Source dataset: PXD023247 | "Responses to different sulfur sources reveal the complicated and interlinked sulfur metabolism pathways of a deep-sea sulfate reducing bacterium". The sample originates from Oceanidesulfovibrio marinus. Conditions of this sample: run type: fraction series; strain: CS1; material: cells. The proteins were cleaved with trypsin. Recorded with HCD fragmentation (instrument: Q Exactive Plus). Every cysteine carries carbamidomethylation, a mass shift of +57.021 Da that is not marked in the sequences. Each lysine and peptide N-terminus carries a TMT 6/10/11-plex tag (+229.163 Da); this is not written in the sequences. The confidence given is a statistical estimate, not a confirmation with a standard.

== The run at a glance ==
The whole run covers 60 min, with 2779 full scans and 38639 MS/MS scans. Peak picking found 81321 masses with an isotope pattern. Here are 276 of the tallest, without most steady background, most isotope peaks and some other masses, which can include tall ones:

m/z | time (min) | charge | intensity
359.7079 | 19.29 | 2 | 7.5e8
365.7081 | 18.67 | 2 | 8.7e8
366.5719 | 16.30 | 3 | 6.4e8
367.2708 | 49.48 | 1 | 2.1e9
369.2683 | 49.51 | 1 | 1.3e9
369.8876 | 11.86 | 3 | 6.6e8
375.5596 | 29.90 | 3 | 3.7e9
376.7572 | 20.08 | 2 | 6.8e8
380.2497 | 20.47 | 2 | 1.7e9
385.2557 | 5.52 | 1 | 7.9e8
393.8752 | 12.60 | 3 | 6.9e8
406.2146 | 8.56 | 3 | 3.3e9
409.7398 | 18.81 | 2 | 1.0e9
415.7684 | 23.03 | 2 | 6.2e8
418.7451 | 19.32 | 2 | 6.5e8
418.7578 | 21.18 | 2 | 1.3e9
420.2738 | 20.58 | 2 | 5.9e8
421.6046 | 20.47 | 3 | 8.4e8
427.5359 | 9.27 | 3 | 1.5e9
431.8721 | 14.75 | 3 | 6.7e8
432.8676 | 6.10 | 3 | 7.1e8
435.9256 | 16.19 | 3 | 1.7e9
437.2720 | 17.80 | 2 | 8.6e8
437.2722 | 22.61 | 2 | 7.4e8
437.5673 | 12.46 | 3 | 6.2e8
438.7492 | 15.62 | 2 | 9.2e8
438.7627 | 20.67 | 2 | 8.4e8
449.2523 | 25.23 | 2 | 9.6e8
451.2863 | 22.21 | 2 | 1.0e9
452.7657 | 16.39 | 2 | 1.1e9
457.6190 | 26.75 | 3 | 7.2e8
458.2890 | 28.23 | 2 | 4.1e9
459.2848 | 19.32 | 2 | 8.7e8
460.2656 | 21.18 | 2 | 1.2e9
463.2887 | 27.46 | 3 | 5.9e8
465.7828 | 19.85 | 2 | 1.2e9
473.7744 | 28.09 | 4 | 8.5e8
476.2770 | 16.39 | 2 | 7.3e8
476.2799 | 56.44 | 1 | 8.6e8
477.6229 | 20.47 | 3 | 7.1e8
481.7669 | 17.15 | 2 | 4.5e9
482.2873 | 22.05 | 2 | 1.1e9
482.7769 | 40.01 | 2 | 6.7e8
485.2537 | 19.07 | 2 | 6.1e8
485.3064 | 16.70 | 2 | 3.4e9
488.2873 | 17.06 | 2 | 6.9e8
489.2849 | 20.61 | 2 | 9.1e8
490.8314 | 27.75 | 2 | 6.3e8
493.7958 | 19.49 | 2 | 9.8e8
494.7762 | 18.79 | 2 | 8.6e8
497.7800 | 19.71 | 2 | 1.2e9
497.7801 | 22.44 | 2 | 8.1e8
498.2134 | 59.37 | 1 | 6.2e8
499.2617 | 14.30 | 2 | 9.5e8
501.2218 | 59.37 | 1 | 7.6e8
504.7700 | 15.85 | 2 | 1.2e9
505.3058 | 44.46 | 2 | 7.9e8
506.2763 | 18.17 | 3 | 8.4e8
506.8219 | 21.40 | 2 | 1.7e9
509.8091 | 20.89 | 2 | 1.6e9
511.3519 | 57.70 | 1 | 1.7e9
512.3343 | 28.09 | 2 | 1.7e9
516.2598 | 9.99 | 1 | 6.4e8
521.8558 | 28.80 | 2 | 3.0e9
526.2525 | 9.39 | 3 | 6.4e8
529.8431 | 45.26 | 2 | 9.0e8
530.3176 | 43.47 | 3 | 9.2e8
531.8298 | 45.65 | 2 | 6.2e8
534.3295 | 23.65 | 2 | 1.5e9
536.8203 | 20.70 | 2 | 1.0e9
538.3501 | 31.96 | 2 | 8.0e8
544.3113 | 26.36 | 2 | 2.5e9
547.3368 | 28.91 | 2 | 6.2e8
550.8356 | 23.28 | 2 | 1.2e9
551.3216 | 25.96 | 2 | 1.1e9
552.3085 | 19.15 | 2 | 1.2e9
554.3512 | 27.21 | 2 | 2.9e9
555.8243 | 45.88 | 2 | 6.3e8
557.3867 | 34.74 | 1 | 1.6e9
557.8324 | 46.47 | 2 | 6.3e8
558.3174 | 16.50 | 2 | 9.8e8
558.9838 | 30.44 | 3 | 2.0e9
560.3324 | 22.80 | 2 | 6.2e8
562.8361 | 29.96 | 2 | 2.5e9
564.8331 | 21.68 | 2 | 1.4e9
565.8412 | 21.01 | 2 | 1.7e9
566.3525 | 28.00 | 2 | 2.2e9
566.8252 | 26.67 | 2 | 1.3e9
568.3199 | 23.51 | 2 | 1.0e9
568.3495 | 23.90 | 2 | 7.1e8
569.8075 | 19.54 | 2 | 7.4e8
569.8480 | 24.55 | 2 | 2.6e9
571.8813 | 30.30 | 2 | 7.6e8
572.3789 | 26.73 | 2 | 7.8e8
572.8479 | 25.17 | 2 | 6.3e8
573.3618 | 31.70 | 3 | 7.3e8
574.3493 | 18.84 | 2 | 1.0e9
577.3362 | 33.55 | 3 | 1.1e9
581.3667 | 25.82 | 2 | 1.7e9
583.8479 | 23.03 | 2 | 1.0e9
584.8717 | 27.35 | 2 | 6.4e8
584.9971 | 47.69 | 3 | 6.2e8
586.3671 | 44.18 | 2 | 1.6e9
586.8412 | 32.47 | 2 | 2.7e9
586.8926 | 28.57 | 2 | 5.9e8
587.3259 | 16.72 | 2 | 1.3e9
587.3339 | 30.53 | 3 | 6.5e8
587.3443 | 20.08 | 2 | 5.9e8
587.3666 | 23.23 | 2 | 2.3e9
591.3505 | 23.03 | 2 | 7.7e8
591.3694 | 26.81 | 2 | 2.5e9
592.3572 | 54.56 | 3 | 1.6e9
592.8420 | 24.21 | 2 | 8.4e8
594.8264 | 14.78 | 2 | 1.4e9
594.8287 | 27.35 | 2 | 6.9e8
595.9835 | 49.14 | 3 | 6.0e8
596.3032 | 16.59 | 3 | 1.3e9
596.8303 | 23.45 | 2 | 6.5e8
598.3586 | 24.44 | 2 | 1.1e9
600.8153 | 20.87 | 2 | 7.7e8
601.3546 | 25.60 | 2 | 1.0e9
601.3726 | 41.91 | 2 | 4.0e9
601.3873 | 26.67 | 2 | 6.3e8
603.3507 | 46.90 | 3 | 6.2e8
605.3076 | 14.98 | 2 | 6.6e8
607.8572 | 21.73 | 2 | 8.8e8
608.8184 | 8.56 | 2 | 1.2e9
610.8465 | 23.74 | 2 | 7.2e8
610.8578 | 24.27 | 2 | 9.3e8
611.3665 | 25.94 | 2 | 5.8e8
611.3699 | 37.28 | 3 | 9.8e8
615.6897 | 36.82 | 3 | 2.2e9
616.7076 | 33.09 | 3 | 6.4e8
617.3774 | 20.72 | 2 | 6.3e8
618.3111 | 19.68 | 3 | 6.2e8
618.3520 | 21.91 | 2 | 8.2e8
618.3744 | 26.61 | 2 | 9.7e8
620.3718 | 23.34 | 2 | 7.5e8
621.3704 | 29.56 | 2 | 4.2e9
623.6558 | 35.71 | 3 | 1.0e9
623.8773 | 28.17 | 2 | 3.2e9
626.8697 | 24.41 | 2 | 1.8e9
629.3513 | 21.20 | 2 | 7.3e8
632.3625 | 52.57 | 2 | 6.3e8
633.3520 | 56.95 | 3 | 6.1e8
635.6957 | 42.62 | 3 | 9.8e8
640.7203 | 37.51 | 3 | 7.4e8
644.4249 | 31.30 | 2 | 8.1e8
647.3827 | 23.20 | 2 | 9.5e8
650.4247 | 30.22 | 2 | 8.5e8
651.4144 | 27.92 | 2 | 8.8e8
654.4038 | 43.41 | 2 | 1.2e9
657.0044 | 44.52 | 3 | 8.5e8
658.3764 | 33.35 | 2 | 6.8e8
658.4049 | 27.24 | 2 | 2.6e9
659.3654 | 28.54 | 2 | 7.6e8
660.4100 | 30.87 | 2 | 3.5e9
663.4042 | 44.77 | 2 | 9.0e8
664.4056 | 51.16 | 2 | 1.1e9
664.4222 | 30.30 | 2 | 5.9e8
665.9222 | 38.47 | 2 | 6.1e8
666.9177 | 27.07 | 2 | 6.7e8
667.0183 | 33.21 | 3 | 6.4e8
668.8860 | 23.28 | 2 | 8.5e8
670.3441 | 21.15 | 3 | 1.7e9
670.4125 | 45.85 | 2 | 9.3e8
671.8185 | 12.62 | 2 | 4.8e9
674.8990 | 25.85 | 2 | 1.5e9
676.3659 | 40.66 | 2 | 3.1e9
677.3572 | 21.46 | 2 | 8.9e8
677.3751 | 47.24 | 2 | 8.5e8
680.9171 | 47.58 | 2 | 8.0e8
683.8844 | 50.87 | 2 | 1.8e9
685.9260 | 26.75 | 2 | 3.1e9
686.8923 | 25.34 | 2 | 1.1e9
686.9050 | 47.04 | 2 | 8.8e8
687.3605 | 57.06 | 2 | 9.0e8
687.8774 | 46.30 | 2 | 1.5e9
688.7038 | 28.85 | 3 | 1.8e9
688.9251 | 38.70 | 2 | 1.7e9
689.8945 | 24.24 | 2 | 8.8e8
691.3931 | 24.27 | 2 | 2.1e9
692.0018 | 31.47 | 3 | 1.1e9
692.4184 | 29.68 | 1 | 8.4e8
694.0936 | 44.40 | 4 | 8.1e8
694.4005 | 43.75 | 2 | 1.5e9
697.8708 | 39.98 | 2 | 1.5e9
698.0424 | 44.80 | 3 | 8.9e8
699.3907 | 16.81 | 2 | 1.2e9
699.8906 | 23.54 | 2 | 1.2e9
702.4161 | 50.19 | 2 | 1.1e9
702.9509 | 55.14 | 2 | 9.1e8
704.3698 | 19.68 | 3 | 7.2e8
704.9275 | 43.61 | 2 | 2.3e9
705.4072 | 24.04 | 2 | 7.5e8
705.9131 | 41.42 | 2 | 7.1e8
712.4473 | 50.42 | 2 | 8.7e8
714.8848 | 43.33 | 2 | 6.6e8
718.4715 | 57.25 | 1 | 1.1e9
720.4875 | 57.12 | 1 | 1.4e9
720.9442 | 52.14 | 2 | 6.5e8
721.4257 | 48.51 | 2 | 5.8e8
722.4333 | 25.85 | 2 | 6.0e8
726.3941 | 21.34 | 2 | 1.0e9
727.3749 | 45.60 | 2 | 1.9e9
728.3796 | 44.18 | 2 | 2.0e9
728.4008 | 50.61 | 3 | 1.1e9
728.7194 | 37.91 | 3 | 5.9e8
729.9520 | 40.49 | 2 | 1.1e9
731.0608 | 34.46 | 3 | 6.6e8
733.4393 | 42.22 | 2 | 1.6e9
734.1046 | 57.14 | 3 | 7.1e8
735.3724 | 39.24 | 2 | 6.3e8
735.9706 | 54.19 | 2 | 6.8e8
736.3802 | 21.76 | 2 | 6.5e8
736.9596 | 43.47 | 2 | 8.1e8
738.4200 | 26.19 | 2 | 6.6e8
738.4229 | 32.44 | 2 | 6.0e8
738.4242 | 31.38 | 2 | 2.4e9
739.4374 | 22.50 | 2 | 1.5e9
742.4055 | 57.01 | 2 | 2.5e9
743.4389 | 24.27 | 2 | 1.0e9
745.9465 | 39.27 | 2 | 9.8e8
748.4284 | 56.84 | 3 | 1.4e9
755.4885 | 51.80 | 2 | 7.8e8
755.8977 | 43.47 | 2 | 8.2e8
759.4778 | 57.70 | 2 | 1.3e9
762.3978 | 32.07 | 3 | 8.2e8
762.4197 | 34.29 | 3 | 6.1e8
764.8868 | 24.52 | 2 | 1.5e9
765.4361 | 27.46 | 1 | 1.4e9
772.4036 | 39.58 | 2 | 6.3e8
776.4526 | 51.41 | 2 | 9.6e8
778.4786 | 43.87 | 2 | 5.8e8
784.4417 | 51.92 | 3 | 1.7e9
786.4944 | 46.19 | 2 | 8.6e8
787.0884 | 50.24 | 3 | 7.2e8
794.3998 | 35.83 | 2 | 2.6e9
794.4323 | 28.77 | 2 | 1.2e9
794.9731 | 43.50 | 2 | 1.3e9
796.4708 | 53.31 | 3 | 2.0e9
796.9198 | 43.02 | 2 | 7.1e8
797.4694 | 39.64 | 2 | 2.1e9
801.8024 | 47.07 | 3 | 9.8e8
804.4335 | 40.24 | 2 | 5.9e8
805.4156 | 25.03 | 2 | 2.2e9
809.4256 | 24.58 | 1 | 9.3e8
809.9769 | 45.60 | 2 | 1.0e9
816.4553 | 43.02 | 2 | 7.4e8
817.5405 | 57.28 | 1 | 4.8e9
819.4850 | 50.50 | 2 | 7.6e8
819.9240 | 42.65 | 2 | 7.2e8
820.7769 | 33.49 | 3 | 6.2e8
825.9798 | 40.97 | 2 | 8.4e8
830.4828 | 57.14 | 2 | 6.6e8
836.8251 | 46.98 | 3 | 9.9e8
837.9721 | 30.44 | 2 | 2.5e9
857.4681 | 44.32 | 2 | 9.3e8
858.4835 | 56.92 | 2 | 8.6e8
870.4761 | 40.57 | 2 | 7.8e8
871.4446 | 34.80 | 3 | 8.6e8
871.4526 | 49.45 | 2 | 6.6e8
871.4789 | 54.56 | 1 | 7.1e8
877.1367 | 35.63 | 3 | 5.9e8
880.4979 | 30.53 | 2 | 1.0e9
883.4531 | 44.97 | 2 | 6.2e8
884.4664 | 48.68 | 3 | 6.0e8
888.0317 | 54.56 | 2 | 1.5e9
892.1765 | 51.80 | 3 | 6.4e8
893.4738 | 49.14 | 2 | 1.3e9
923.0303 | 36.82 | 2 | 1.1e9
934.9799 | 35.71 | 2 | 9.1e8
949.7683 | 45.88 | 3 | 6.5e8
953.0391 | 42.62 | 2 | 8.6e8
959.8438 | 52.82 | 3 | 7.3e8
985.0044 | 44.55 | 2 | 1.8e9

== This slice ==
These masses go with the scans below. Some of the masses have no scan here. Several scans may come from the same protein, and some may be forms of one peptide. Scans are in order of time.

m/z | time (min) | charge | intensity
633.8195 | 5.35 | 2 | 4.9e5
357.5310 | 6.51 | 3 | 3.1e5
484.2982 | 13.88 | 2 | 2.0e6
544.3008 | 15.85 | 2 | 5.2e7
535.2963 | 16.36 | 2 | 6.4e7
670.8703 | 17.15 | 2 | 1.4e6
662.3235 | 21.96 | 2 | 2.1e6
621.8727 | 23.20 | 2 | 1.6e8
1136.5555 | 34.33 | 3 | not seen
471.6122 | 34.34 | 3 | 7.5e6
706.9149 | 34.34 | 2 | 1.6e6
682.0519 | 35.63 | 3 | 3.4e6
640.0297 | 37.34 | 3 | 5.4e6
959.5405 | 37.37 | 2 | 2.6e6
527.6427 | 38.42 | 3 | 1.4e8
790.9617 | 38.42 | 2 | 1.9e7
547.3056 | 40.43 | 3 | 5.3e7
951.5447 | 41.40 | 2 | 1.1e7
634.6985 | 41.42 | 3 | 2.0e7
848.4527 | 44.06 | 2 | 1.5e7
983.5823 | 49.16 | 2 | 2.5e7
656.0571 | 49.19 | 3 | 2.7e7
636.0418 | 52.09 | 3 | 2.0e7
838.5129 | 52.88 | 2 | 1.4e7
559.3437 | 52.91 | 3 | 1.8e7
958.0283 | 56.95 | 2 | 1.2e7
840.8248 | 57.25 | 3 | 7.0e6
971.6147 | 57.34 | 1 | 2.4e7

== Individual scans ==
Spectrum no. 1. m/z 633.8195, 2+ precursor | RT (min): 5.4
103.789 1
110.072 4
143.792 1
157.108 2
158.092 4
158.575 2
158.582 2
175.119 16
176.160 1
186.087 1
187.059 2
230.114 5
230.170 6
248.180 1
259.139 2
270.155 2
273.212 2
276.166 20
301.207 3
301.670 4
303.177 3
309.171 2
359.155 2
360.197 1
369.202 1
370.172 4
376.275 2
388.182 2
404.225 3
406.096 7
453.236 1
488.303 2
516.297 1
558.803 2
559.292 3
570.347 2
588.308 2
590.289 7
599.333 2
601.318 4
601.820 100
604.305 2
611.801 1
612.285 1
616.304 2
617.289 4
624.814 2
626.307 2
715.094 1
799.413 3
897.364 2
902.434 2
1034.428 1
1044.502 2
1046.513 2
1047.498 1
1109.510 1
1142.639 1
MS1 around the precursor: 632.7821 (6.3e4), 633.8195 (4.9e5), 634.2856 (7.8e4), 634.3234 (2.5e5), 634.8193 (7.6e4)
What each peak is: 175.119 y1, 303.177 y2, 404.225 y3, 604.305 y5, 301.207 b1, 516.297 b3, 157.108 y1-H2O, 158.092 y1-NH3, 902.434 y8-CH4SO, 599.333 b4-CH4SO, 799.413 b6-CH4SO, 273.212 a1, 488.303 a3, 601.820 prec-CH4SO(2+), 624.814 prec-H2O(2+), 230.170 tag ion
Shortlist:
  ASQM(ox)AETQR, probability 80%
  something else, probability 20%
Protein: Sigma-54-dependent Fis family transcriptional regulator (DQK91_04285, A0A6P1ZKP6), if the peptide is right

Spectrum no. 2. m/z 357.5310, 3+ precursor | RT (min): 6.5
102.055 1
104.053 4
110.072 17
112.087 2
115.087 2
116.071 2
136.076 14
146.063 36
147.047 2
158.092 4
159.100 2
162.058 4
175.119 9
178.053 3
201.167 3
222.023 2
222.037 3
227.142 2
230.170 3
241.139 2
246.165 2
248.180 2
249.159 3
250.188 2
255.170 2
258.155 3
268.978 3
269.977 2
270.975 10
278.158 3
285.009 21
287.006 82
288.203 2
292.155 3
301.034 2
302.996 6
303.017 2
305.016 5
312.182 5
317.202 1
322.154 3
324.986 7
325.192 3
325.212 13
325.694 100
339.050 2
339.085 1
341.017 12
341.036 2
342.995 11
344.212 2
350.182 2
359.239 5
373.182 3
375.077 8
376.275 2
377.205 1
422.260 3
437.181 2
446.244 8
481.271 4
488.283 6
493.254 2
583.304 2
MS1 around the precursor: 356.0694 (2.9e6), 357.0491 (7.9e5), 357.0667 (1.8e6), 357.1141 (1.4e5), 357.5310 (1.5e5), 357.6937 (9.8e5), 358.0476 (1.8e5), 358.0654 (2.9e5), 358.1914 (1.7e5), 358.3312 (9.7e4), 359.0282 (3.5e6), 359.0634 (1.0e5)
What each peak is: 175.119 y1, 288.203 y2, 359.239 y3, 488.283 y4, 317.202 b1, 446.244 b2, 583.304 b3, 292.155 b3(2+), 158.092 y1-NH3, 102.055 immonium E, 110.072 immonium H, 112.087 immonium R-NH3, 230.170 tag ion
Shortlist:
  SEHEALR, probability 90%
Protein: Cytidine deaminase (DQK91_14575, A0A6P1ZG99)

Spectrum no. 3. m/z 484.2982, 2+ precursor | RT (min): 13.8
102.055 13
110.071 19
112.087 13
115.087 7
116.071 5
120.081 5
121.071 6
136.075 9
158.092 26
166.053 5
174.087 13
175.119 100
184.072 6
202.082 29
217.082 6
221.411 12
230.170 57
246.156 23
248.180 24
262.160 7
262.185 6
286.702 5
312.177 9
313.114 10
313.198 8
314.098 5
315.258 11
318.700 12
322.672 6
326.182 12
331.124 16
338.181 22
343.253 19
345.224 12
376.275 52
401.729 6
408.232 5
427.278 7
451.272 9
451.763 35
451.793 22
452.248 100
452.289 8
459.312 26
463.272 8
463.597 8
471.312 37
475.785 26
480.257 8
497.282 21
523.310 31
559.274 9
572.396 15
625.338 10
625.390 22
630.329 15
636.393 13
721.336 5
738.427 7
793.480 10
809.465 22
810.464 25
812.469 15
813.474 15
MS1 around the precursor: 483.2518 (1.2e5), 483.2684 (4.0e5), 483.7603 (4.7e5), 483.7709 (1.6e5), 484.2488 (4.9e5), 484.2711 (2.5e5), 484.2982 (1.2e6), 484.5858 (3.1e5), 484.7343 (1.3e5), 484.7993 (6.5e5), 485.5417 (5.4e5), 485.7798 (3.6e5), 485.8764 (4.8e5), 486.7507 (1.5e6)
What each peak is: 175.119 y1, 246.156 y2, 497.282 y5, 625.338 y6, 343.253 b1, 471.312 b2, 625.390 b4, 793.480 b6, 158.092 y1-NH3, 326.182 y3-NH3, 480.257 y5-NH3, 315.258 a1, 475.785 prec-NH3(2+), 112.087 immonium R-NH3, 230.170 tag ion
Shortlist:
  IQPGPAR, probability 60%
  something else, probability 40%
Protein: Protein-glutamate methylesterase/protein-glutamine glutaminase (cheB, A0ABX6NEQ0), if the peptide is right

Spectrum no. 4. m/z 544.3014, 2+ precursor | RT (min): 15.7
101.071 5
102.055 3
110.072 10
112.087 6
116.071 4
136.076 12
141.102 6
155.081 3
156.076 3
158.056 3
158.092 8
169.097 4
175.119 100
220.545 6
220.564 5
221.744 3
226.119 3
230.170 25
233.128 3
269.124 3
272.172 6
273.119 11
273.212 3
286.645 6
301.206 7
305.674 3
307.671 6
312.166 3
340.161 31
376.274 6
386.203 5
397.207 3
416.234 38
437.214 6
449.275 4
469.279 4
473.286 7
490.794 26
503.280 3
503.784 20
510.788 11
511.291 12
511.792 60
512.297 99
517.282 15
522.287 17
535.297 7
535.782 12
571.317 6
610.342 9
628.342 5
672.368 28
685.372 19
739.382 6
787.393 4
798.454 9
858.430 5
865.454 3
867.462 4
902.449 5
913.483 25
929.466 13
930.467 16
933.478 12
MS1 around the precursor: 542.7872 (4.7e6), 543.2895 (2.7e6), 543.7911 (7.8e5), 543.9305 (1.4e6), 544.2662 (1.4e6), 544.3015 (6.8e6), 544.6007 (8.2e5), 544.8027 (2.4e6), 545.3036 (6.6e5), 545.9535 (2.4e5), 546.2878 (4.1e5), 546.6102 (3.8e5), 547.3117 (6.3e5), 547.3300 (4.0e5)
What each peak is: 175.119 y1, 571.317 y5, 672.368 y6, 787.393 y7, 301.206 b1, 416.234 b2, 517.282 b3, 685.372 b5, 798.454 b6, 913.483 b7, 158.092 y1-NH3, 273.119 y2-NH3, 386.203 y3-NH3, 273.212 a1, 535.297 prec-H2O(2+), 535.782 prec-NH3(2+), 397.207 int PALD, 112.087 immonium R-NH3, 230.170 tag ion
Shortlist:
  ADTPALDR, probability 99%
Protein: 2,3-bisphosphoglycerate-independent phosphoglycerate mutase (gpmI, A0ABX6NBA1)

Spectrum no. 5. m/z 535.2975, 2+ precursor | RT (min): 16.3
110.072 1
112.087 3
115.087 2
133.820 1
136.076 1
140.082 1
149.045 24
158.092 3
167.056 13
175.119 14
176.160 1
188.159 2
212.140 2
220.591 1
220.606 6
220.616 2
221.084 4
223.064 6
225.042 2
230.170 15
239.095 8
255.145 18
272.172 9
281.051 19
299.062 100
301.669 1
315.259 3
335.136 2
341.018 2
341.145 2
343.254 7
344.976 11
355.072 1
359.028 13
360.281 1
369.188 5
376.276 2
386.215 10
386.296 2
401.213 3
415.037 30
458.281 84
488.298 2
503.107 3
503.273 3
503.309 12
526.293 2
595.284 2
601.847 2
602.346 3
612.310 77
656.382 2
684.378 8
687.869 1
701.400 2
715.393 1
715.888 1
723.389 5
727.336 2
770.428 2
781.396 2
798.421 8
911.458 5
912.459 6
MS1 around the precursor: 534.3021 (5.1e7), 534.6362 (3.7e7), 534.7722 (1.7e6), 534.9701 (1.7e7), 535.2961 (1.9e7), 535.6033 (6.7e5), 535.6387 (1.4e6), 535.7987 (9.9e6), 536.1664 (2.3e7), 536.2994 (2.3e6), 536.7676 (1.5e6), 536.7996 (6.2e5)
What each peak is: 175.119 y1, 272.172 y2, 386.215 y3, 612.310 y5, 727.336 y6, 343.254 b1, 458.281 b2, 684.378 b4, 798.421 b5, 158.092 y1-NH3, 255.145 y2-NH3, 369.188 y3-NH3, 595.284 y5-NH3, 781.396 b5-NH3, 315.259 a1, 656.382 a4, 770.428 a5, 526.293 prec-H2O(2+), 341.145 int PEN, 112.087 immonium R-NH3, 230.170 tag ion
Shortlist:
  LDPENPR, probability 98%
Protein: DUF342 domain-containing protein (DQK91_02100, A0A6P1ZN70)

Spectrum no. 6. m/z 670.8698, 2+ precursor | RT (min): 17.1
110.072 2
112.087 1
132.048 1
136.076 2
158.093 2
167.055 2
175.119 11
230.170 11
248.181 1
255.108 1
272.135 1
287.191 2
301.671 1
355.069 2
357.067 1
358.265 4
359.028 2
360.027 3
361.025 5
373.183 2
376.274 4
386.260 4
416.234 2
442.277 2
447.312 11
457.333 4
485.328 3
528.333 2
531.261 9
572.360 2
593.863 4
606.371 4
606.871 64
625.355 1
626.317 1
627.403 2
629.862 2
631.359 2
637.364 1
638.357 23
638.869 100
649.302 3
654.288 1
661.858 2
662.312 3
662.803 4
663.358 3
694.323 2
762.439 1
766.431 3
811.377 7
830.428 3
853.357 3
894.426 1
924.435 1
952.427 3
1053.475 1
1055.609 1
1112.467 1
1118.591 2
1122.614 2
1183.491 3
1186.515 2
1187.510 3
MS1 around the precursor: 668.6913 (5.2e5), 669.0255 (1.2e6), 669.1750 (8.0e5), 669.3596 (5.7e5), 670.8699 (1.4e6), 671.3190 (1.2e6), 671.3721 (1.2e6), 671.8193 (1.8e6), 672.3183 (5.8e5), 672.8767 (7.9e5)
What each peak is: 376.274 y1, 447.312 y2, 287.191 b1, 386.260 b2, 485.328 b3, 894.426 b6, 830.428 b6-CH4SO, 358.265 a2, 457.333 a3, 638.869 prec-CH4SO(2+), 661.858 prec-H2O(2+), 230.170 tag ion
Shortlist:
  GVVM(ox)M(ox)DAK, probability 90%
Protein: Cytidine deaminase (DQK91_14575, A0A6P1ZG99)

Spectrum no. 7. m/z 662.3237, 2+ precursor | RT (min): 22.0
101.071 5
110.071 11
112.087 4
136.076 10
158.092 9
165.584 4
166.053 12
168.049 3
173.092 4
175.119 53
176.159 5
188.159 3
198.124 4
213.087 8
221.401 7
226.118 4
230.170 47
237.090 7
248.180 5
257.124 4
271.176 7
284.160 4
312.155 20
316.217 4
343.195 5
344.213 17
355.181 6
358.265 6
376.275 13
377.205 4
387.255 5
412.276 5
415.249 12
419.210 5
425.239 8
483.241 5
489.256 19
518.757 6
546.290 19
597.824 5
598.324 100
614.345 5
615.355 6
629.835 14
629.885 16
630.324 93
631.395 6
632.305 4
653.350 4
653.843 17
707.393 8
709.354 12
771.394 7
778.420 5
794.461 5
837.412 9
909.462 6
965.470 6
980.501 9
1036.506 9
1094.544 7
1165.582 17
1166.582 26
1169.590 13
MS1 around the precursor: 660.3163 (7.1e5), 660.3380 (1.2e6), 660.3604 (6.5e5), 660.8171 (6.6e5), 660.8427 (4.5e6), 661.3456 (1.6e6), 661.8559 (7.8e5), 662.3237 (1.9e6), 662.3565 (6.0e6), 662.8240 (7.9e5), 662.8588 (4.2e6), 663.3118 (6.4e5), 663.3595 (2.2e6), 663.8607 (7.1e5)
What each peak is: 175.119 y1, 489.256 y3, 377.205 b1, 158.092 y1-NH3, 412.276 b2-CH4SO, 771.394 b5-CH4SO, 630.324 prec-CH4SO(2+), 101.071 immonium Q, 112.087 immonium R-NH3, 230.170 tag ion
Shortlist:
  M(ox)VPM(ox)DWQR, probability 90%
Protein: Cytidine deaminase (DQK91_14575, A0A6P1ZG99)
Looks chimeric with: NAMYQQALR [z=2] - 415.249 b2, 546.290 b3, 615.355 y5, 709.354 b4, 778.420 y6, 837.412 b5, 909.462 y7, 965.470 b6, 980.501 y8, 1036.506 b7

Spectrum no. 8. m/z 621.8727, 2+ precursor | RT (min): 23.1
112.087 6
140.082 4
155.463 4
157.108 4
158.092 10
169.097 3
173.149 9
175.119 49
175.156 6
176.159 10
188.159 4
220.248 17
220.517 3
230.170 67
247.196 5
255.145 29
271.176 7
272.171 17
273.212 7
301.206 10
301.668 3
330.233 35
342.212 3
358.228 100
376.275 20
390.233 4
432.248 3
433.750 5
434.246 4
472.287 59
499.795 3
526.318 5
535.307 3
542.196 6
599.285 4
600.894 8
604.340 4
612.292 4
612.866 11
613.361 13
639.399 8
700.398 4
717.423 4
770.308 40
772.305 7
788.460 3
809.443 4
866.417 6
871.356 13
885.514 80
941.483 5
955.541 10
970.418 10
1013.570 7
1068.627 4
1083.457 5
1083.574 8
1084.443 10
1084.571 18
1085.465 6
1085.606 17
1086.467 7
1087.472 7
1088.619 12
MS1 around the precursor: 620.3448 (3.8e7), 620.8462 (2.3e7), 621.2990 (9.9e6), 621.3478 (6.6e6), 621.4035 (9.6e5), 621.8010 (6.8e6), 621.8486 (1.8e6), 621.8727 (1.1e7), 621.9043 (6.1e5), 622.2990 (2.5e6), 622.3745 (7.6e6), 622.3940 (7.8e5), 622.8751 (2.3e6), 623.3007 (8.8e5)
What each peak is: 175.119 y1, 604.340 y6, 717.423 y7, 788.460 y8, 885.514 y9, 358.228 b1, 526.318 b3, 639.399 b4, 955.541 b8, 1068.627 b9, 157.108 y1-H2O, 158.092 y1-NH3, 271.176 y2-NH3, 342.212 y3-NH3, 700.398 y7-NH3, 330.233 a1, 612.866 prec-H2O(2+), 613.361 prec-NH3(2+), 169.097 int PA, 112.087 immonium R-NH3, 230.170 tag ion
Shortlist:
  QPALTGSALR, probability 99%
Protein: Cytidine deaminase (DQK91_14575, A0A6P1ZG99)

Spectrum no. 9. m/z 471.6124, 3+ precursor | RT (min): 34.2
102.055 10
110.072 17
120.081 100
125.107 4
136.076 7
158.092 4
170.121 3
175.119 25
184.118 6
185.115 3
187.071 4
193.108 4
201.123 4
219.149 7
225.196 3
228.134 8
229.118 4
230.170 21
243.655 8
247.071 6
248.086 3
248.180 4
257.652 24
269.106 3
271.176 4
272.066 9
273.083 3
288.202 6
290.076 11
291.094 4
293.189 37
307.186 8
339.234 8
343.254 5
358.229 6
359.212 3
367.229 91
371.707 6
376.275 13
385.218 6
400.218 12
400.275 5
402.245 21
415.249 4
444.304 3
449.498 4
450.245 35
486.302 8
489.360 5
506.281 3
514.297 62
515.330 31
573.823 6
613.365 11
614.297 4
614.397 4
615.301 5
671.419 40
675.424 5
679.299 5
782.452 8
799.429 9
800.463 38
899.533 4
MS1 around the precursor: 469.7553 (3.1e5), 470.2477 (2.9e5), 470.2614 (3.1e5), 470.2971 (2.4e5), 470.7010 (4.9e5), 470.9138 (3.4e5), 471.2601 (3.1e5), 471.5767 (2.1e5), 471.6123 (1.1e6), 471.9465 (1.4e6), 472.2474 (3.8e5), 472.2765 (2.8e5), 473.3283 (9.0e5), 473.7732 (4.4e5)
What each peak is: 175.119 y1, 288.202 y2, 402.245 y3, 515.330 y4, 614.397 y5, 671.419 y6, 800.463 y7, 899.533 y8, 367.229 b1, 184.118 b1(2+), 514.297 b2, 257.652 b2(2+), 613.365 b3, 307.186 b3(2+), 371.707 b4(2+), 799.429 b5, 400.218 b5(2+), 158.092 y1-NH3, 271.176 y2-NH3, 385.218 y3-NH3, 782.452 y7-H2O, 339.234 a1, 486.302 a2, 187.071 int EG, 201.123 int VE-CO, 228.134 int IN, 229.118 int VE, 102.055 immonium E, 110.072 immonium H, 120.081 immonium F, 230.170 tag ion
Shortlist:
  HFVEGVINLR, probability 99%
Protein: Chemotaxis protein CheW (DQK91_06720, A0A6P1ZIQ1)

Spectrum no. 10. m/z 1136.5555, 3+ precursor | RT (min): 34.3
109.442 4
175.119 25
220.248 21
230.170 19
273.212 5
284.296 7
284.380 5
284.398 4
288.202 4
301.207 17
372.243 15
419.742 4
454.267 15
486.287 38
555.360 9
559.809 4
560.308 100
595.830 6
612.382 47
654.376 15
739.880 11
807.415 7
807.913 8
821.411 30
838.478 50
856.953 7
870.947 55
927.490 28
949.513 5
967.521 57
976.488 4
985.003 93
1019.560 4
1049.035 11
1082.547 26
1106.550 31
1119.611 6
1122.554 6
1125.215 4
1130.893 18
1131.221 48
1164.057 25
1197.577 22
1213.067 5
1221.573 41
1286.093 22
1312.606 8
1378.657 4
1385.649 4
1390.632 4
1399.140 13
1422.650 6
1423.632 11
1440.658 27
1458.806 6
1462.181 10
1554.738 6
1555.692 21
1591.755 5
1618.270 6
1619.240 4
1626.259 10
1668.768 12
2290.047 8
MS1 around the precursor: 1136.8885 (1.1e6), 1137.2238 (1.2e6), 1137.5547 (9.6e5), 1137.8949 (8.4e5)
What each peak is: nothing assigned
Shortlist: unidentified

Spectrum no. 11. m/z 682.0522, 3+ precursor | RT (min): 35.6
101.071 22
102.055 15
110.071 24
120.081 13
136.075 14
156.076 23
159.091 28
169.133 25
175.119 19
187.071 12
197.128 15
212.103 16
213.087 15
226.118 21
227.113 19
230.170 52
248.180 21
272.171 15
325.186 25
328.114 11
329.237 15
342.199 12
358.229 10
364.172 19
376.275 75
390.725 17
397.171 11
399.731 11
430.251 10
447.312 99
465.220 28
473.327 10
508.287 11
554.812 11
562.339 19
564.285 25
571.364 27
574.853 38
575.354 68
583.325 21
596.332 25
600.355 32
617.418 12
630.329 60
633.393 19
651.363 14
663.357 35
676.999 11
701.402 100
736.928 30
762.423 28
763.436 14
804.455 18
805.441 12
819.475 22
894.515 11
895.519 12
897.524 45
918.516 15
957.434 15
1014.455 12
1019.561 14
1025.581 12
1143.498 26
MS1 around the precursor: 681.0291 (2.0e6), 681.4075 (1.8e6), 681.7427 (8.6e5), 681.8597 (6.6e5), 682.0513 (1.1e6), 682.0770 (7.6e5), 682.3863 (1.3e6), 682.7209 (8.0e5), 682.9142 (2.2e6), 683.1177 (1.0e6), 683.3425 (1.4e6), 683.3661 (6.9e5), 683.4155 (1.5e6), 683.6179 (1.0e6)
What each peak is: 156.076 y1, 227.113 y2, 364.172 y3, 465.220 y4, 564.285 y5, 663.357 y6, 762.423 y7, 918.516 y9, 1019.561 y10, 358.229 b1, 600.355 b3, 701.402 b4, 897.524 b6, 1025.581 b7, 583.325 b3-NH3, 325.186 int PVQ, 101.071 immonium Q, 102.055 immonium E, 110.071 immonium H, 230.170 tag ion
Shortlist:
  QLETPVQTGVVVVTHAH, probability 99%
Protein: PTS sugar transporter subunit IIA (DQK91_20885, A0A6P1ZCG2)

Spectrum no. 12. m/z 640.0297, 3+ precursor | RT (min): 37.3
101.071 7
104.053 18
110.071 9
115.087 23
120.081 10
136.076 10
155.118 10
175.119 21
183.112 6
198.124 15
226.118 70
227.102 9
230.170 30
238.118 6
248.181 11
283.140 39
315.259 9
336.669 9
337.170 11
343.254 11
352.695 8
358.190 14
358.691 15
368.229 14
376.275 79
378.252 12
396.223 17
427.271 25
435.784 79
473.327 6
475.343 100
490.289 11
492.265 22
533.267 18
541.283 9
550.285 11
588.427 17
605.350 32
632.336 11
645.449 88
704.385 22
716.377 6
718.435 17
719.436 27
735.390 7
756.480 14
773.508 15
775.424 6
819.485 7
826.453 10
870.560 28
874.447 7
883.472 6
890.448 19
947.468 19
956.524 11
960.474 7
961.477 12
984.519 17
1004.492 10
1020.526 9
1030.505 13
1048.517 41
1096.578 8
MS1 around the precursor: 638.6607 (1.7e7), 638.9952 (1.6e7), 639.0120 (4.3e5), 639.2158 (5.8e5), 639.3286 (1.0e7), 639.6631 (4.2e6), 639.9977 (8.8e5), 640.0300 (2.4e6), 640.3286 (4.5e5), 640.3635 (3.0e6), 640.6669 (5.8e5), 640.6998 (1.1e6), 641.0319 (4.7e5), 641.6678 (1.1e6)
What each peak is: 376.275 y1, 475.343 y2, 588.427 y3, 645.449 y4, 773.508 y5, 870.560 y6, 435.784 y6(2+), 343.254 b1, 490.289 b2, 704.385 b4, 775.424 b5, 890.448 b6, 947.468 b7, 1048.517 b8, 756.480 y5-NH3, 427.271 y6-NH3(2+), 826.453 b6-CH4SO, 883.472 b7-CH4SO, 984.519 b8-CH4SO, 1030.505 b8-H2O, 315.259 a1, 1020.526 a8, 198.124 int PQ-CO, 226.118 int PQ, 283.140 int PQG, 396.223 int PQGI, 101.071 immonium Q, 104.053 immonium M, 230.170 tag ion
Shortlist:
  IM(ox)VDADGTPQGIVK, probability 99%
Protein: 2,3-bisphosphoglycerate-independent phosphoglycerate mutase (gpmI, A0ABX6NBA1)

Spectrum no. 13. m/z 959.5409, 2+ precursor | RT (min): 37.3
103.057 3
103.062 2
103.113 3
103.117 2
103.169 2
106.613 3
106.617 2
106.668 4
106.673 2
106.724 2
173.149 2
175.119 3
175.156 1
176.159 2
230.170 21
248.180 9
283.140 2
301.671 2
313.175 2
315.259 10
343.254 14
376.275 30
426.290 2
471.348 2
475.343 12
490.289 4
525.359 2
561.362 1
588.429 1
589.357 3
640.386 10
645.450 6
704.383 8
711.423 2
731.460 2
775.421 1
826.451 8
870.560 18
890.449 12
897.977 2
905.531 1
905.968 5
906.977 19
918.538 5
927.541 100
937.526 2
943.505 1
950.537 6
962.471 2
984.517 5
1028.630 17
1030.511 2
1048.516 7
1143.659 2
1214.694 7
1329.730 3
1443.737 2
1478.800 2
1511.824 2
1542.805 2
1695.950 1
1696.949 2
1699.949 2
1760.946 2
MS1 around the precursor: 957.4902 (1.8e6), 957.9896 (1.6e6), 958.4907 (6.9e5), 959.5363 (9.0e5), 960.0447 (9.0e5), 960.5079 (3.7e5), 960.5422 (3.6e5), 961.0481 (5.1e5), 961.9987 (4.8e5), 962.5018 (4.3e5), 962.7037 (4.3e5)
Same neutral mass as scan 12, in a different charge state and at about the same time. The peaks in common include that scan's b5, b6, b8, y1, y2, y3, y4 and y6.
What each peak is: 376.275 y1, 475.343 y2, 588.429 y3, 645.450 y4, 870.560 y6, 1028.630 y8, 1143.659 y9, 1214.694 y10, 1329.730 y11, 343.254 b1, 490.289 b2, 589.357 b3, 704.383 b4, 775.421 b5, 890.449 b6, 1048.516 b8, 1443.737 b12, 1542.805 b13, 1511.824 y13-CH4SO, 426.290 b2-CH4SO, 525.359 b3-CH4SO, 640.386 b4-CH4SO, 711.423 b5-CH4SO, 826.451 b6-CH4SO, 984.517 b8-CH4SO, 1030.511 b8-H2O, 1478.800 b13-CH4SO, 315.259 a1, 561.362 a3, 927.541 prec-CH4SO(2+), 950.537 prec-H2O(2+), 283.140 int PQG, 230.170 tag ion
Shortlist:
  IM(ox)VDADGTPQGIVK, probability 99%
Protein: 2,3-bisphosphoglycerate-independent phosphoglycerate mutase (gpmI, A0ABX6NBA1)

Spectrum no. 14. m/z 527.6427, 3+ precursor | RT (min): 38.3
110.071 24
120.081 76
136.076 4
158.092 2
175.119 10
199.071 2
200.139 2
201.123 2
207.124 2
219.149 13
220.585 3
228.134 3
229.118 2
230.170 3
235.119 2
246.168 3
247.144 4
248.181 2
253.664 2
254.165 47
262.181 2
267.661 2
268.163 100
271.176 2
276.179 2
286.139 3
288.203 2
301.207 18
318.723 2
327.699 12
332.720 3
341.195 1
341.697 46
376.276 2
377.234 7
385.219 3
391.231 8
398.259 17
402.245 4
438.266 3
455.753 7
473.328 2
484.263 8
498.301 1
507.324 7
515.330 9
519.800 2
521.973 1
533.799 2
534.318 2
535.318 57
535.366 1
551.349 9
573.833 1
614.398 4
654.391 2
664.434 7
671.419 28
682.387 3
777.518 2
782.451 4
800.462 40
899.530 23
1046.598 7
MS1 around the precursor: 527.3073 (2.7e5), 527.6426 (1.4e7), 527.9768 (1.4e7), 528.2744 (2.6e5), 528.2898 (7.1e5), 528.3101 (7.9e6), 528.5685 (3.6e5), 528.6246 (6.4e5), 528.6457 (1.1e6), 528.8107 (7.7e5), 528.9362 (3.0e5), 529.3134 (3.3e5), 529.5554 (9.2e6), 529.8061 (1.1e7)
Relative to scan 9, the neutral mass is about 168.09 Da heavier. Recurring here: that scan's y1, y2, y3, y4, y5, y6, y7 and y8. Shifted by that mass, divided by the ion's charge: that scan's b1 to 535.318 (b3 here), b1(2+) to 268.163 (b3(2+) here), b2 to 682.387 (b4 here), b2(2+) to 341.697 (b4(2+) here), b3(2+) to 391.231 (b5(2+) here).
What each peak is: 175.119 y1, 288.203 y2, 402.245 y3, 515.330 y4, 614.398 y5, 671.419 y6, 800.462 y7, 899.530 y8, 1046.598 y9, 301.207 b1, 398.259 b2, 535.318 b3, 268.163 b3(2+), 682.387 b4, 341.697 b4(2+), 391.231 b5(2+), 455.753 b6(2+), 484.263 b7(2+), 533.799 b8(2+), 158.092 y1-NH3, 271.176 y2-NH3, 385.219 y3-NH3, 498.301 y4-NH3, 654.391 y6-NH3, 327.699 y6-NH3(2+), 782.451 y7-H2O, 507.324 a3, 200.139 int IN-CO, 201.123 int VE-CO, 207.124 int PH-CO, 219.149 int FV-CO, 228.134 int IN, 229.118 int VE, 235.119 int PH, 247.144 int FV, 286.139 int VEG, 110.071 immonium H, 120.081 immonium F, 230.170 tag ion
Shortlist:
  APHFVEGVINLR, probability 99%
Protein: Chemotaxis protein CheW (DQK91_06720, A0A6P1ZIQ1)

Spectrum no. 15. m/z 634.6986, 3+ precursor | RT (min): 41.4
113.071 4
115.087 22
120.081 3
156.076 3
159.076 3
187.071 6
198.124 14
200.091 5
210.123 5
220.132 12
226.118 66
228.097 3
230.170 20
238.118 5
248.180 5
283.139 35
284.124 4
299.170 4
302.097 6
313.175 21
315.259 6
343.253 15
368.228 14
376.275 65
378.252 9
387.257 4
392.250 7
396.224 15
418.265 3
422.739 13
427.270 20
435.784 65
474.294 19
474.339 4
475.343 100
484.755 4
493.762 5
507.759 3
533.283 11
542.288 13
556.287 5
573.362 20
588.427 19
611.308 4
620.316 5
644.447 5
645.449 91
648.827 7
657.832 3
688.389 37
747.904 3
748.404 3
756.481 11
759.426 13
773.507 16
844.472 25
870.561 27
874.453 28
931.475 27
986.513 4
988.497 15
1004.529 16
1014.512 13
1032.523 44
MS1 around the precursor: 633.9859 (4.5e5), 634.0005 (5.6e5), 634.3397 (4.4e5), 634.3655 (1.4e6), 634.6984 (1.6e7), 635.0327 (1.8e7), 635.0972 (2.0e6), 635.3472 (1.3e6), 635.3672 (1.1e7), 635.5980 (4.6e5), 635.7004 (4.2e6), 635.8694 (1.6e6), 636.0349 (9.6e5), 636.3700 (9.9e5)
Compared with scan 13, the neutral mass is about 15.99 Da lighter. Shared peaks include scan 13's b1, y1, y2, y3, y4 and y6. Shifted by that mass: that scan's b2 to 474.294, b3 to 573.362, b4 to 688.389, b5 to 759.426, b6 to 874.453.
What each peak is: 376.275 y1, 475.343 y2, 588.427 y3, 645.449 y4, 773.507 y5, 387.257 y5(2+), 870.561 y6, 435.784 y6(2+), 343.253 b1, 474.294 b2, 573.362 b3, 688.389 b4, 759.426 b5, 874.453 b6, 931.475 b7, 1032.523 b8, 756.481 y5-NH3, 427.270 y6-NH3(2+), 1014.512 b8-H2O, 315.259 a1, 1004.529 a8, 159.076 int GT, 187.071 int DA, 198.124 int PQ-CO, 226.118 int PQ, 283.139 int PQG, 299.170 int QGI, 302.097 int DAD, 396.224 int PQGI, 230.170 tag ion
Shortlist:
  IMVDADGTPQGIVK, probability 99%
Protein: 2,3-bisphosphoglycerate-independent phosphoglycerate mutase (gpmI, A0ABX6NBA1)

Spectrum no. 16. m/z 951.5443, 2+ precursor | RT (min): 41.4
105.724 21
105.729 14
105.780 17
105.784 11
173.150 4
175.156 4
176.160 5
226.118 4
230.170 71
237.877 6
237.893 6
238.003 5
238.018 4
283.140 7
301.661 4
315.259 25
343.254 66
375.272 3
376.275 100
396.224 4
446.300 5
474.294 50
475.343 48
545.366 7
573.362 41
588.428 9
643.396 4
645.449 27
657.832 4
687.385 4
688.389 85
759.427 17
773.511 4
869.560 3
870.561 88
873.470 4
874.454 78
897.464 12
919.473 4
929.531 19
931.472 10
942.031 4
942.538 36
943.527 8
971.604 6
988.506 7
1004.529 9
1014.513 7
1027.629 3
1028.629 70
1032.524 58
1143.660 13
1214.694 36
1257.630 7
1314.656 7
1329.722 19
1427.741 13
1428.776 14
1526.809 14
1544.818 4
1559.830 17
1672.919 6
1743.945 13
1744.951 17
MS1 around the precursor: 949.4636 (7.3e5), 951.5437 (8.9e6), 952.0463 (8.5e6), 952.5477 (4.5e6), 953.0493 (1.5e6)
Same neutral mass as scan 15, at another charge and at about the same time. Recurring here: that scan's b7, b8, y1, y2, y3, y4, y5 and y6.
What each peak is: 376.275 y1, 475.343 y2, 588.428 y3, 645.449 y4, 773.511 y5, 870.561 y6, 971.604 y7, 1028.629 y8, 1143.660 y9, 1214.694 y10, 1329.722 y11, 1428.776 y12, 1559.830 y13, 343.254 b1, 474.294 b2, 573.362 b3, 688.389 b4, 759.427 b5, 874.454 b6, 931.472 b7, 1032.524 b8, 1257.630 b10, 1314.656 b11, 1427.741 b12, 1526.809 b13, 1014.513 b8-H2O, 315.259 a1, 446.300 a2, 545.366 a3, 1004.529 a8, 942.538 prec-H2O(2+), 226.118 int PQ, 283.140 int PQG, 396.224 int PQGI, 230.170 tag ion
Shortlist:
  IMVDADGTPQGIVK, probability 99%
Protein: 2,3-bisphosphoglycerate-independent phosphoglycerate mutase (gpmI, A0ABX6NBA1)

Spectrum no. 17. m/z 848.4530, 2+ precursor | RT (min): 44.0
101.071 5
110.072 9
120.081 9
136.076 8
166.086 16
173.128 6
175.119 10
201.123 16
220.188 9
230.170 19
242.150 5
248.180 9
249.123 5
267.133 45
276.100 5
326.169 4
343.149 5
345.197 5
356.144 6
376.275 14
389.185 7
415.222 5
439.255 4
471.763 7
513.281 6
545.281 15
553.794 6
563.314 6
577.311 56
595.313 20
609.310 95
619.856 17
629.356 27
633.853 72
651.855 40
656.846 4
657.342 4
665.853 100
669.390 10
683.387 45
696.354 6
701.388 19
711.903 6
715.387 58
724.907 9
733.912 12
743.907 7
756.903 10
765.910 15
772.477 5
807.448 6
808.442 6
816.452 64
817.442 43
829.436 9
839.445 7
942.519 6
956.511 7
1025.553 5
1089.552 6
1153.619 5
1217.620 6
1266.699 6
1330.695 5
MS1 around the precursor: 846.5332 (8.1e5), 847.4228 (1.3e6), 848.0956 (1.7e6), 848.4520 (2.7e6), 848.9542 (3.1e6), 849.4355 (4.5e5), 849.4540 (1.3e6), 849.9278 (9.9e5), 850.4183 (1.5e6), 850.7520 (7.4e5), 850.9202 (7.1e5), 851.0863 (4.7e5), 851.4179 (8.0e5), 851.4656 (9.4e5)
What each peak is: 166.086 y1, 267.133 y2, 629.356 b3, 829.436 b5, 942.519 b6, 471.763 b6(2+), 1089.552 b7, 545.281 b7(2+), 1217.620 b8, 609.310 b8(2+), 1330.695 b9, 665.853 b9(2+), 715.387 b10(2+), 765.910 b11(2+), 249.123 y2-H2O, 1025.553 b7-CH4SO, 1153.619 b8-CH4SO, 1266.699 b9-CH4SO, 656.846 b9-H2O(2+), 657.342 b9-NH3(2+), 756.903 b11-H2O(2+), 816.452 prec-CH4SO(2+), 839.445 prec-H2O(2+), 173.128 int VT-CO, 201.123 int VT, 242.150 int QL, 276.100 int M(ox)Q, 389.185 int LM(ox)Q, 101.071 immonium Q, 120.081 immonium F, 230.170 tag ion
Shortlist:
  RQDAELM(ox)QLVTF, probability 99%
Protein: Chemotaxis protein CheW (DQK91_06720, A0A6P1ZIQ1)

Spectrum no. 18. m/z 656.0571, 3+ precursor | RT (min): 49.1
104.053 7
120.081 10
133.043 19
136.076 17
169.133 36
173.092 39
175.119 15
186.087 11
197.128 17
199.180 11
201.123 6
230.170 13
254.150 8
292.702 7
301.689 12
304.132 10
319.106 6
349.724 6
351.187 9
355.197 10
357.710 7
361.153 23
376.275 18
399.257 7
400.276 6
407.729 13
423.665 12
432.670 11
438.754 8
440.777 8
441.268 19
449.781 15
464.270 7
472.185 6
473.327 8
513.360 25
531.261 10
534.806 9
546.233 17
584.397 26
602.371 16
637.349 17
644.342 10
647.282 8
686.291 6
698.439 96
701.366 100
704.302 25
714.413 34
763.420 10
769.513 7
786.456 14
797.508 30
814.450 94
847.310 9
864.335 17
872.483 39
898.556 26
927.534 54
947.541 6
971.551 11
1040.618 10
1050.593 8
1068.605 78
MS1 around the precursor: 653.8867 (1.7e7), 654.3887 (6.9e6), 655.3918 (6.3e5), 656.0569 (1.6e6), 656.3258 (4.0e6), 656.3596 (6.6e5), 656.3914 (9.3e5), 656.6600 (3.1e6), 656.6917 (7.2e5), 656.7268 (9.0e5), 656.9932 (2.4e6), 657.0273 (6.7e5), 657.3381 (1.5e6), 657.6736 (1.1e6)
What each peak is: 175.119 y1, 714.413 y6, 357.710 y6(2+), 872.483 y8, 971.551 y9, 1068.605 y10, 534.806 y10(2+), 400.276 b2, 513.360 b3, 584.397 b4, 698.439 b5, 797.508 b6, 898.556 b7, 1050.593 y10-H2O, 769.513 a6, 254.150 int PVG, 355.197 int TPVG, 230.170 tag ion
Shortlist:
  LGLANVTPVGTPLEVTR, probability 99%
Protein: Cytidine deaminase (DQK91_14575, A0A6P1ZG99)

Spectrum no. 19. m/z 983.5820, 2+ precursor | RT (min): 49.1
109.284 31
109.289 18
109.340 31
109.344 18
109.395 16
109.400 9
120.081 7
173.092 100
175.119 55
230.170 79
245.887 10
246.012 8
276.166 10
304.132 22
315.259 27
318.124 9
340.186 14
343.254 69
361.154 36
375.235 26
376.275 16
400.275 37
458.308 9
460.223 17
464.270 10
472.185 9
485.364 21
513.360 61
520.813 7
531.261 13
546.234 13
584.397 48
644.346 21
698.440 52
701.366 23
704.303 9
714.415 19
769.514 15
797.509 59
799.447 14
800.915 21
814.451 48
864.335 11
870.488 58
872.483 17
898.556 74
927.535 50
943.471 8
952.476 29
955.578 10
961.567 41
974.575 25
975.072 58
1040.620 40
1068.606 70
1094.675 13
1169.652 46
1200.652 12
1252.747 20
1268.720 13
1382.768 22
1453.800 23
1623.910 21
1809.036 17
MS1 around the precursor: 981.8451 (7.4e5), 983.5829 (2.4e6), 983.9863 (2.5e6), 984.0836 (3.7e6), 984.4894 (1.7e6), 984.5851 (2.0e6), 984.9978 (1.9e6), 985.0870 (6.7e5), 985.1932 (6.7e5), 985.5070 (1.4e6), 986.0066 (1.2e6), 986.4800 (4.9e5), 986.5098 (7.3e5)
Same neutral mass as scan 18, in a different charge state and at about the same time. Shared peaks include scan 18's b4, b5, b6, b7, y1, y6, y8 and y10.
What each peak is: 175.119 y1, 276.166 y2, 375.235 y3, 714.415 y6, 872.483 y8, 1068.606 y10, 1169.652 y11, 1268.720 y12, 1382.768 y13, 1453.800 y14, 1623.910 y16, 343.254 b1, 400.275 b2, 513.360 b3, 584.397 b4, 698.440 b5, 797.509 b6, 898.556 b7, 1094.675 b9, 1252.747 b11, 315.259 a1, 485.364 a3, 769.514 a6, 974.575 prec-H2O(2+), 975.072 prec-NH3(2+), 340.186 int PLE, 230.170 tag ion
Shortlist:
  LGLANVTPVGTPLEVTR, probability 99%
Protein: Cytidine deaminase (DQK91_14575, A0A6P1ZG99)

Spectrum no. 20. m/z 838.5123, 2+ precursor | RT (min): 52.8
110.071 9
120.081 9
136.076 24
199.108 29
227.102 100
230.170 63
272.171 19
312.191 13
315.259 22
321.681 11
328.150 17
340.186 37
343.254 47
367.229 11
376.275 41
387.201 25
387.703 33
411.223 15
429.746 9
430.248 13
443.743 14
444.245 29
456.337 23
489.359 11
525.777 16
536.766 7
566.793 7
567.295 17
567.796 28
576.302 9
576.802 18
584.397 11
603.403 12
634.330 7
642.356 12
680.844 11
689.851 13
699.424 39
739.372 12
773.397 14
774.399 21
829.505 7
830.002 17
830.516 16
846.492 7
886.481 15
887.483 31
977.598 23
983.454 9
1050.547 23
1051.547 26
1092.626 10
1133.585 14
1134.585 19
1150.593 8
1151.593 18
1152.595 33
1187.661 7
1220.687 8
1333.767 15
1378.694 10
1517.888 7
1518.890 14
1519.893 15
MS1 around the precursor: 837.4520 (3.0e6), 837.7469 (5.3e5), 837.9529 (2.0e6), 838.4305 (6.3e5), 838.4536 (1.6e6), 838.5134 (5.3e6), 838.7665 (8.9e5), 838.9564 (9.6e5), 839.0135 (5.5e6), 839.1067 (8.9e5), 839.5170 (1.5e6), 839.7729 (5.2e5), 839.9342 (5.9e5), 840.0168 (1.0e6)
What each peak is: 376.275 y1, 489.359 y2, 603.403 y3, 977.598 y7, 1092.626 y8, 1220.687 y9, 1333.767 y10, 343.254 b1, 456.337 b2, 584.397 b3, 699.424 b4, 846.492 b5, 1187.661 b9, 886.481 b6-NH3, 315.259 a1, 829.505 prec-H2O(2+), 830.002 prec-NH3(2+), 120.081 immonium F, 230.170 tag ion
Shortlist:
  ILQDFGGLNIK, probability 99%
Protein: Cytidine deaminase (DQK91_14575, A0A6P1ZG99)

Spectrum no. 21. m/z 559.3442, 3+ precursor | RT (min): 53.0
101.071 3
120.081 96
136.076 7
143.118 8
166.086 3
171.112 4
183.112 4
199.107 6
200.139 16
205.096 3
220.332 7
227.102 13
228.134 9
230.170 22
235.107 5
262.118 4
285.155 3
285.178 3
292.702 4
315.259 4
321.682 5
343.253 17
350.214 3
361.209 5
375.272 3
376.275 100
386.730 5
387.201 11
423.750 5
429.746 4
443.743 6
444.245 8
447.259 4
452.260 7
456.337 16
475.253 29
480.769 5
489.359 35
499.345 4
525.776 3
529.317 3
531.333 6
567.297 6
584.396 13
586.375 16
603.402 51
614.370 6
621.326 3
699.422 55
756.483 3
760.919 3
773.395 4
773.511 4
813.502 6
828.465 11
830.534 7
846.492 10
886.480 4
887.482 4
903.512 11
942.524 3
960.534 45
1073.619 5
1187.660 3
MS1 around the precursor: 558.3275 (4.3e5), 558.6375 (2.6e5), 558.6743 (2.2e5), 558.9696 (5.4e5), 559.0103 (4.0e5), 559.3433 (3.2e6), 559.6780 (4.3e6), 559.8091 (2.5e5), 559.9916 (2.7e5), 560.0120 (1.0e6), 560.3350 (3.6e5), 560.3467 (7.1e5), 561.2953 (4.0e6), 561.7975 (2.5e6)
Same neutral mass as scan 20, at another charge and at about the same time. Recurring here: scan 20's b2, b3, b4, b5, b9, y1, y2 and y3.
What each peak is: 376.275 y1, 489.359 y2, 603.402 y3, 773.511 y5, 830.534 y6, 343.253 b1, 456.337 b2, 584.396 b3, 699.422 b4, 846.492 b5, 903.512 b6, 960.534 b7, 1073.619 b8, 1187.660 b9, 586.375 y3-NH3, 756.483 y5-NH3, 813.502 y6-NH3, 886.480 b6-NH3, 942.524 b7-H2O, 315.259 a1, 143.118 int GL-CO, 171.112 int GL, 200.139 int LN-CO, 205.096 int FG, 228.134 int LN, 262.118 int FGG, 285.155 int GLN, 101.071 immonium Q, 120.081 immonium F, 230.170 tag ion, 887.482 b6-NH3 iso1
Shortlist:
  ILQDFGGLNIK, probability 99%
Protein: Cytidine deaminase (DQK91_14575, A0A6P1ZG99)

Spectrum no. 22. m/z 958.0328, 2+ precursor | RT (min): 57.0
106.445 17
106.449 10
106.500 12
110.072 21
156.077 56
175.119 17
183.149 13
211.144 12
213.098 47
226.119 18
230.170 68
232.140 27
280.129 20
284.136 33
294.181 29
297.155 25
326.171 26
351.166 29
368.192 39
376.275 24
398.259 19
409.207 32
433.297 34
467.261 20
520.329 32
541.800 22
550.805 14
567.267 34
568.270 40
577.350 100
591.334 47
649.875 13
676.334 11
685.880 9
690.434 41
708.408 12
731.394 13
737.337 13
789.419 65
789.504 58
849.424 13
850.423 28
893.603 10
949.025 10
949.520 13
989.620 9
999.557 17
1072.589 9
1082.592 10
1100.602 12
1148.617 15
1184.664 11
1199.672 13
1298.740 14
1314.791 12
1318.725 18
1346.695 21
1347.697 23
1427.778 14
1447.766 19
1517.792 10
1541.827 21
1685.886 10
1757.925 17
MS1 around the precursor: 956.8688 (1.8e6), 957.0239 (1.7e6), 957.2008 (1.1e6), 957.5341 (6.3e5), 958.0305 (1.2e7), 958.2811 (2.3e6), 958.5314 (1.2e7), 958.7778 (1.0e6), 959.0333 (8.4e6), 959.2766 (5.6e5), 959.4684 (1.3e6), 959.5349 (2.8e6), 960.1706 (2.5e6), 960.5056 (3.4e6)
What each peak is: 175.119 y1, 232.140 y2, 1184.664 y11, 1517.792 y14, 398.259 b2, 731.394 b5, 1072.589 b8, 949.025 prec-H2O(2+), 949.520 prec-NH3(2+), 230.170 tag ion
Shortlist:
  PAGFEVELLNAALEGR, probability 70%
  something else, probability 30%
Protein: Cytidine deaminase (DQK91_14575, A0A6P1ZG99), if the peptide is right

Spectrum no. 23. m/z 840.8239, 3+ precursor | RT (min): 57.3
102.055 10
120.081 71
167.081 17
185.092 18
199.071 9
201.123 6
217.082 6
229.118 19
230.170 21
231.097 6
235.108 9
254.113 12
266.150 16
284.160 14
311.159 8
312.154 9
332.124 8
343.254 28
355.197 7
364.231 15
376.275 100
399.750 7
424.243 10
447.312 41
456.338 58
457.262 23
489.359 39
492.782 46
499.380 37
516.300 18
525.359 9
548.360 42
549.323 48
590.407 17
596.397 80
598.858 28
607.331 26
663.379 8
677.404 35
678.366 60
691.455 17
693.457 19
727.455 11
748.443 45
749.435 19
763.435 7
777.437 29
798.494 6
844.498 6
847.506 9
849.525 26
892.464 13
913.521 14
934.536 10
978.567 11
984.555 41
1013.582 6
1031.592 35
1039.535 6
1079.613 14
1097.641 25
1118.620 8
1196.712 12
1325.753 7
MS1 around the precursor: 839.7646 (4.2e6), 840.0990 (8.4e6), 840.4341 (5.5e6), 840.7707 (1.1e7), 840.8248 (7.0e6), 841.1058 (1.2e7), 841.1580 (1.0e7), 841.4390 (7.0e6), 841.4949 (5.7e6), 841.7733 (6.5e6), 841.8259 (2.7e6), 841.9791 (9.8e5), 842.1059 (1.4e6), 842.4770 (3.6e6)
What each peak is: nothing assigned
Shortlist: unassigned

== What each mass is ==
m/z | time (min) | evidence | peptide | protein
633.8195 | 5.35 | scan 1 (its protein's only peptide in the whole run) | ASQM(ox)AETQR (uncertain) | Sigma-54-dependent Fis family transcriptional regulator (A0A6P1ZKP6), if the peptide is right (rests on one peptide)
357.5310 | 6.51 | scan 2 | SEHEALR | Cytidine deaminase (A0A6P1ZG99)
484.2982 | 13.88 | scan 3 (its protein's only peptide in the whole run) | IQPGPAR (uncertain) | cheB, if the peptide is right (rests on one peptide)
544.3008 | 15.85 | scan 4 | ADTPALDR | gpmI
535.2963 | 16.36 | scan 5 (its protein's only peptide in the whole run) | LDPENPR | DUF342 domain-containing protein (A0A6P1ZN70) (rests on one peptide)
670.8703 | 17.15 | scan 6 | GVVM(ox)M(ox)DAK | Cytidine deaminase (A0A6P1ZG99)
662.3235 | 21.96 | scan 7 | M(ox)VPM(ox)DWQR | Cytidine deaminase (A0A6P1ZG99)
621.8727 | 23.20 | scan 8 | QPALTGSALR | Cytidine deaminase (A0A6P1ZG99)
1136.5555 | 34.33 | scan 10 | not assigned | -
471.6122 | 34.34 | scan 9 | HFVEGVINLR | Chemotaxis protein CheW (A0A6P1ZIQ1)
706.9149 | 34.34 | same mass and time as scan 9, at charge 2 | HFVEGVINLR | Chemotaxis protein CheW (A0A6P1ZIQ1)
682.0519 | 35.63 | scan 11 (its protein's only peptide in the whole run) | QLETPVQTGVVVVTHAH | PTS sugar transporter subunit IIA (A0A6P1ZCG2) (rests on one peptide)
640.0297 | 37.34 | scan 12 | IM(ox)VDADGTPQGIVK | gpmI
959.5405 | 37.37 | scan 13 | IM(ox)VDADGTPQGIVK | gpmI
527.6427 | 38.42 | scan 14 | APHFVEGVINLR | Chemotaxis protein CheW (A0A6P1ZIQ1)
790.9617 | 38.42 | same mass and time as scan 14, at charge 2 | APHFVEGVINLR | Chemotaxis protein CheW (A0A6P1ZIQ1)
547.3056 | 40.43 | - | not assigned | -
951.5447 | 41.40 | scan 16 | IMVDADGTPQGIVK | gpmI
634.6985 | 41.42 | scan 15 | IMVDADGTPQGIVK | gpmI
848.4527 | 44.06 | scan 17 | RQDAELM(ox)QLVTF | Chemotaxis protein CheW (A0A6P1ZIQ1)
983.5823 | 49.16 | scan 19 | LGLANVTPVGTPLEVTR | Cytidine deaminase (A0A6P1ZG99)
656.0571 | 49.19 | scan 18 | LGLANVTPVGTPLEVTR | Cytidine deaminase (A0A6P1ZG99)
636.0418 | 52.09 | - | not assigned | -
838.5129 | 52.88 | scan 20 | ILQDFGGLNIK | Cytidine deaminase (A0A6P1ZG99)
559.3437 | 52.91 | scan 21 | ILQDFGGLNIK | Cytidine deaminase (A0A6P1ZG99)
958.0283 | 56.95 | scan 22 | PAGFEVELLNAALEGR (uncertain) | Cytidine deaminase (A0A6P1ZG99), if the peptide is right
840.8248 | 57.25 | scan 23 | not assigned | -
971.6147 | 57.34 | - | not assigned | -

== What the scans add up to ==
- Scans 2, 6, 7, 8, 18, 19, 20 and 21: 6 peptides of Cytidine deaminase (DQK91_14575, A0A6P1ZG99). These scans cover residues 76-83, 153-163, 167-173, 197-213, 303-312 and 328-335 of its 391 residues. Scan 22 may belong here too.
- Scans 4, 12, 13, 15 and 16: 2 peptides of 2,3-bisphosphoglycerate-independent phosphoglycerate mutase (gpmI, A0ABX6NBA1). These scans cover residues 31-38 and 239-252 of its 522 residues.
- Scans 9, 14 and 17: 3 peptides of Chemotaxis protein CheW (DQK91_06720, A0A6P1ZIQ1). These scans cover residues 8-19 and 48-59 of its 159 residues.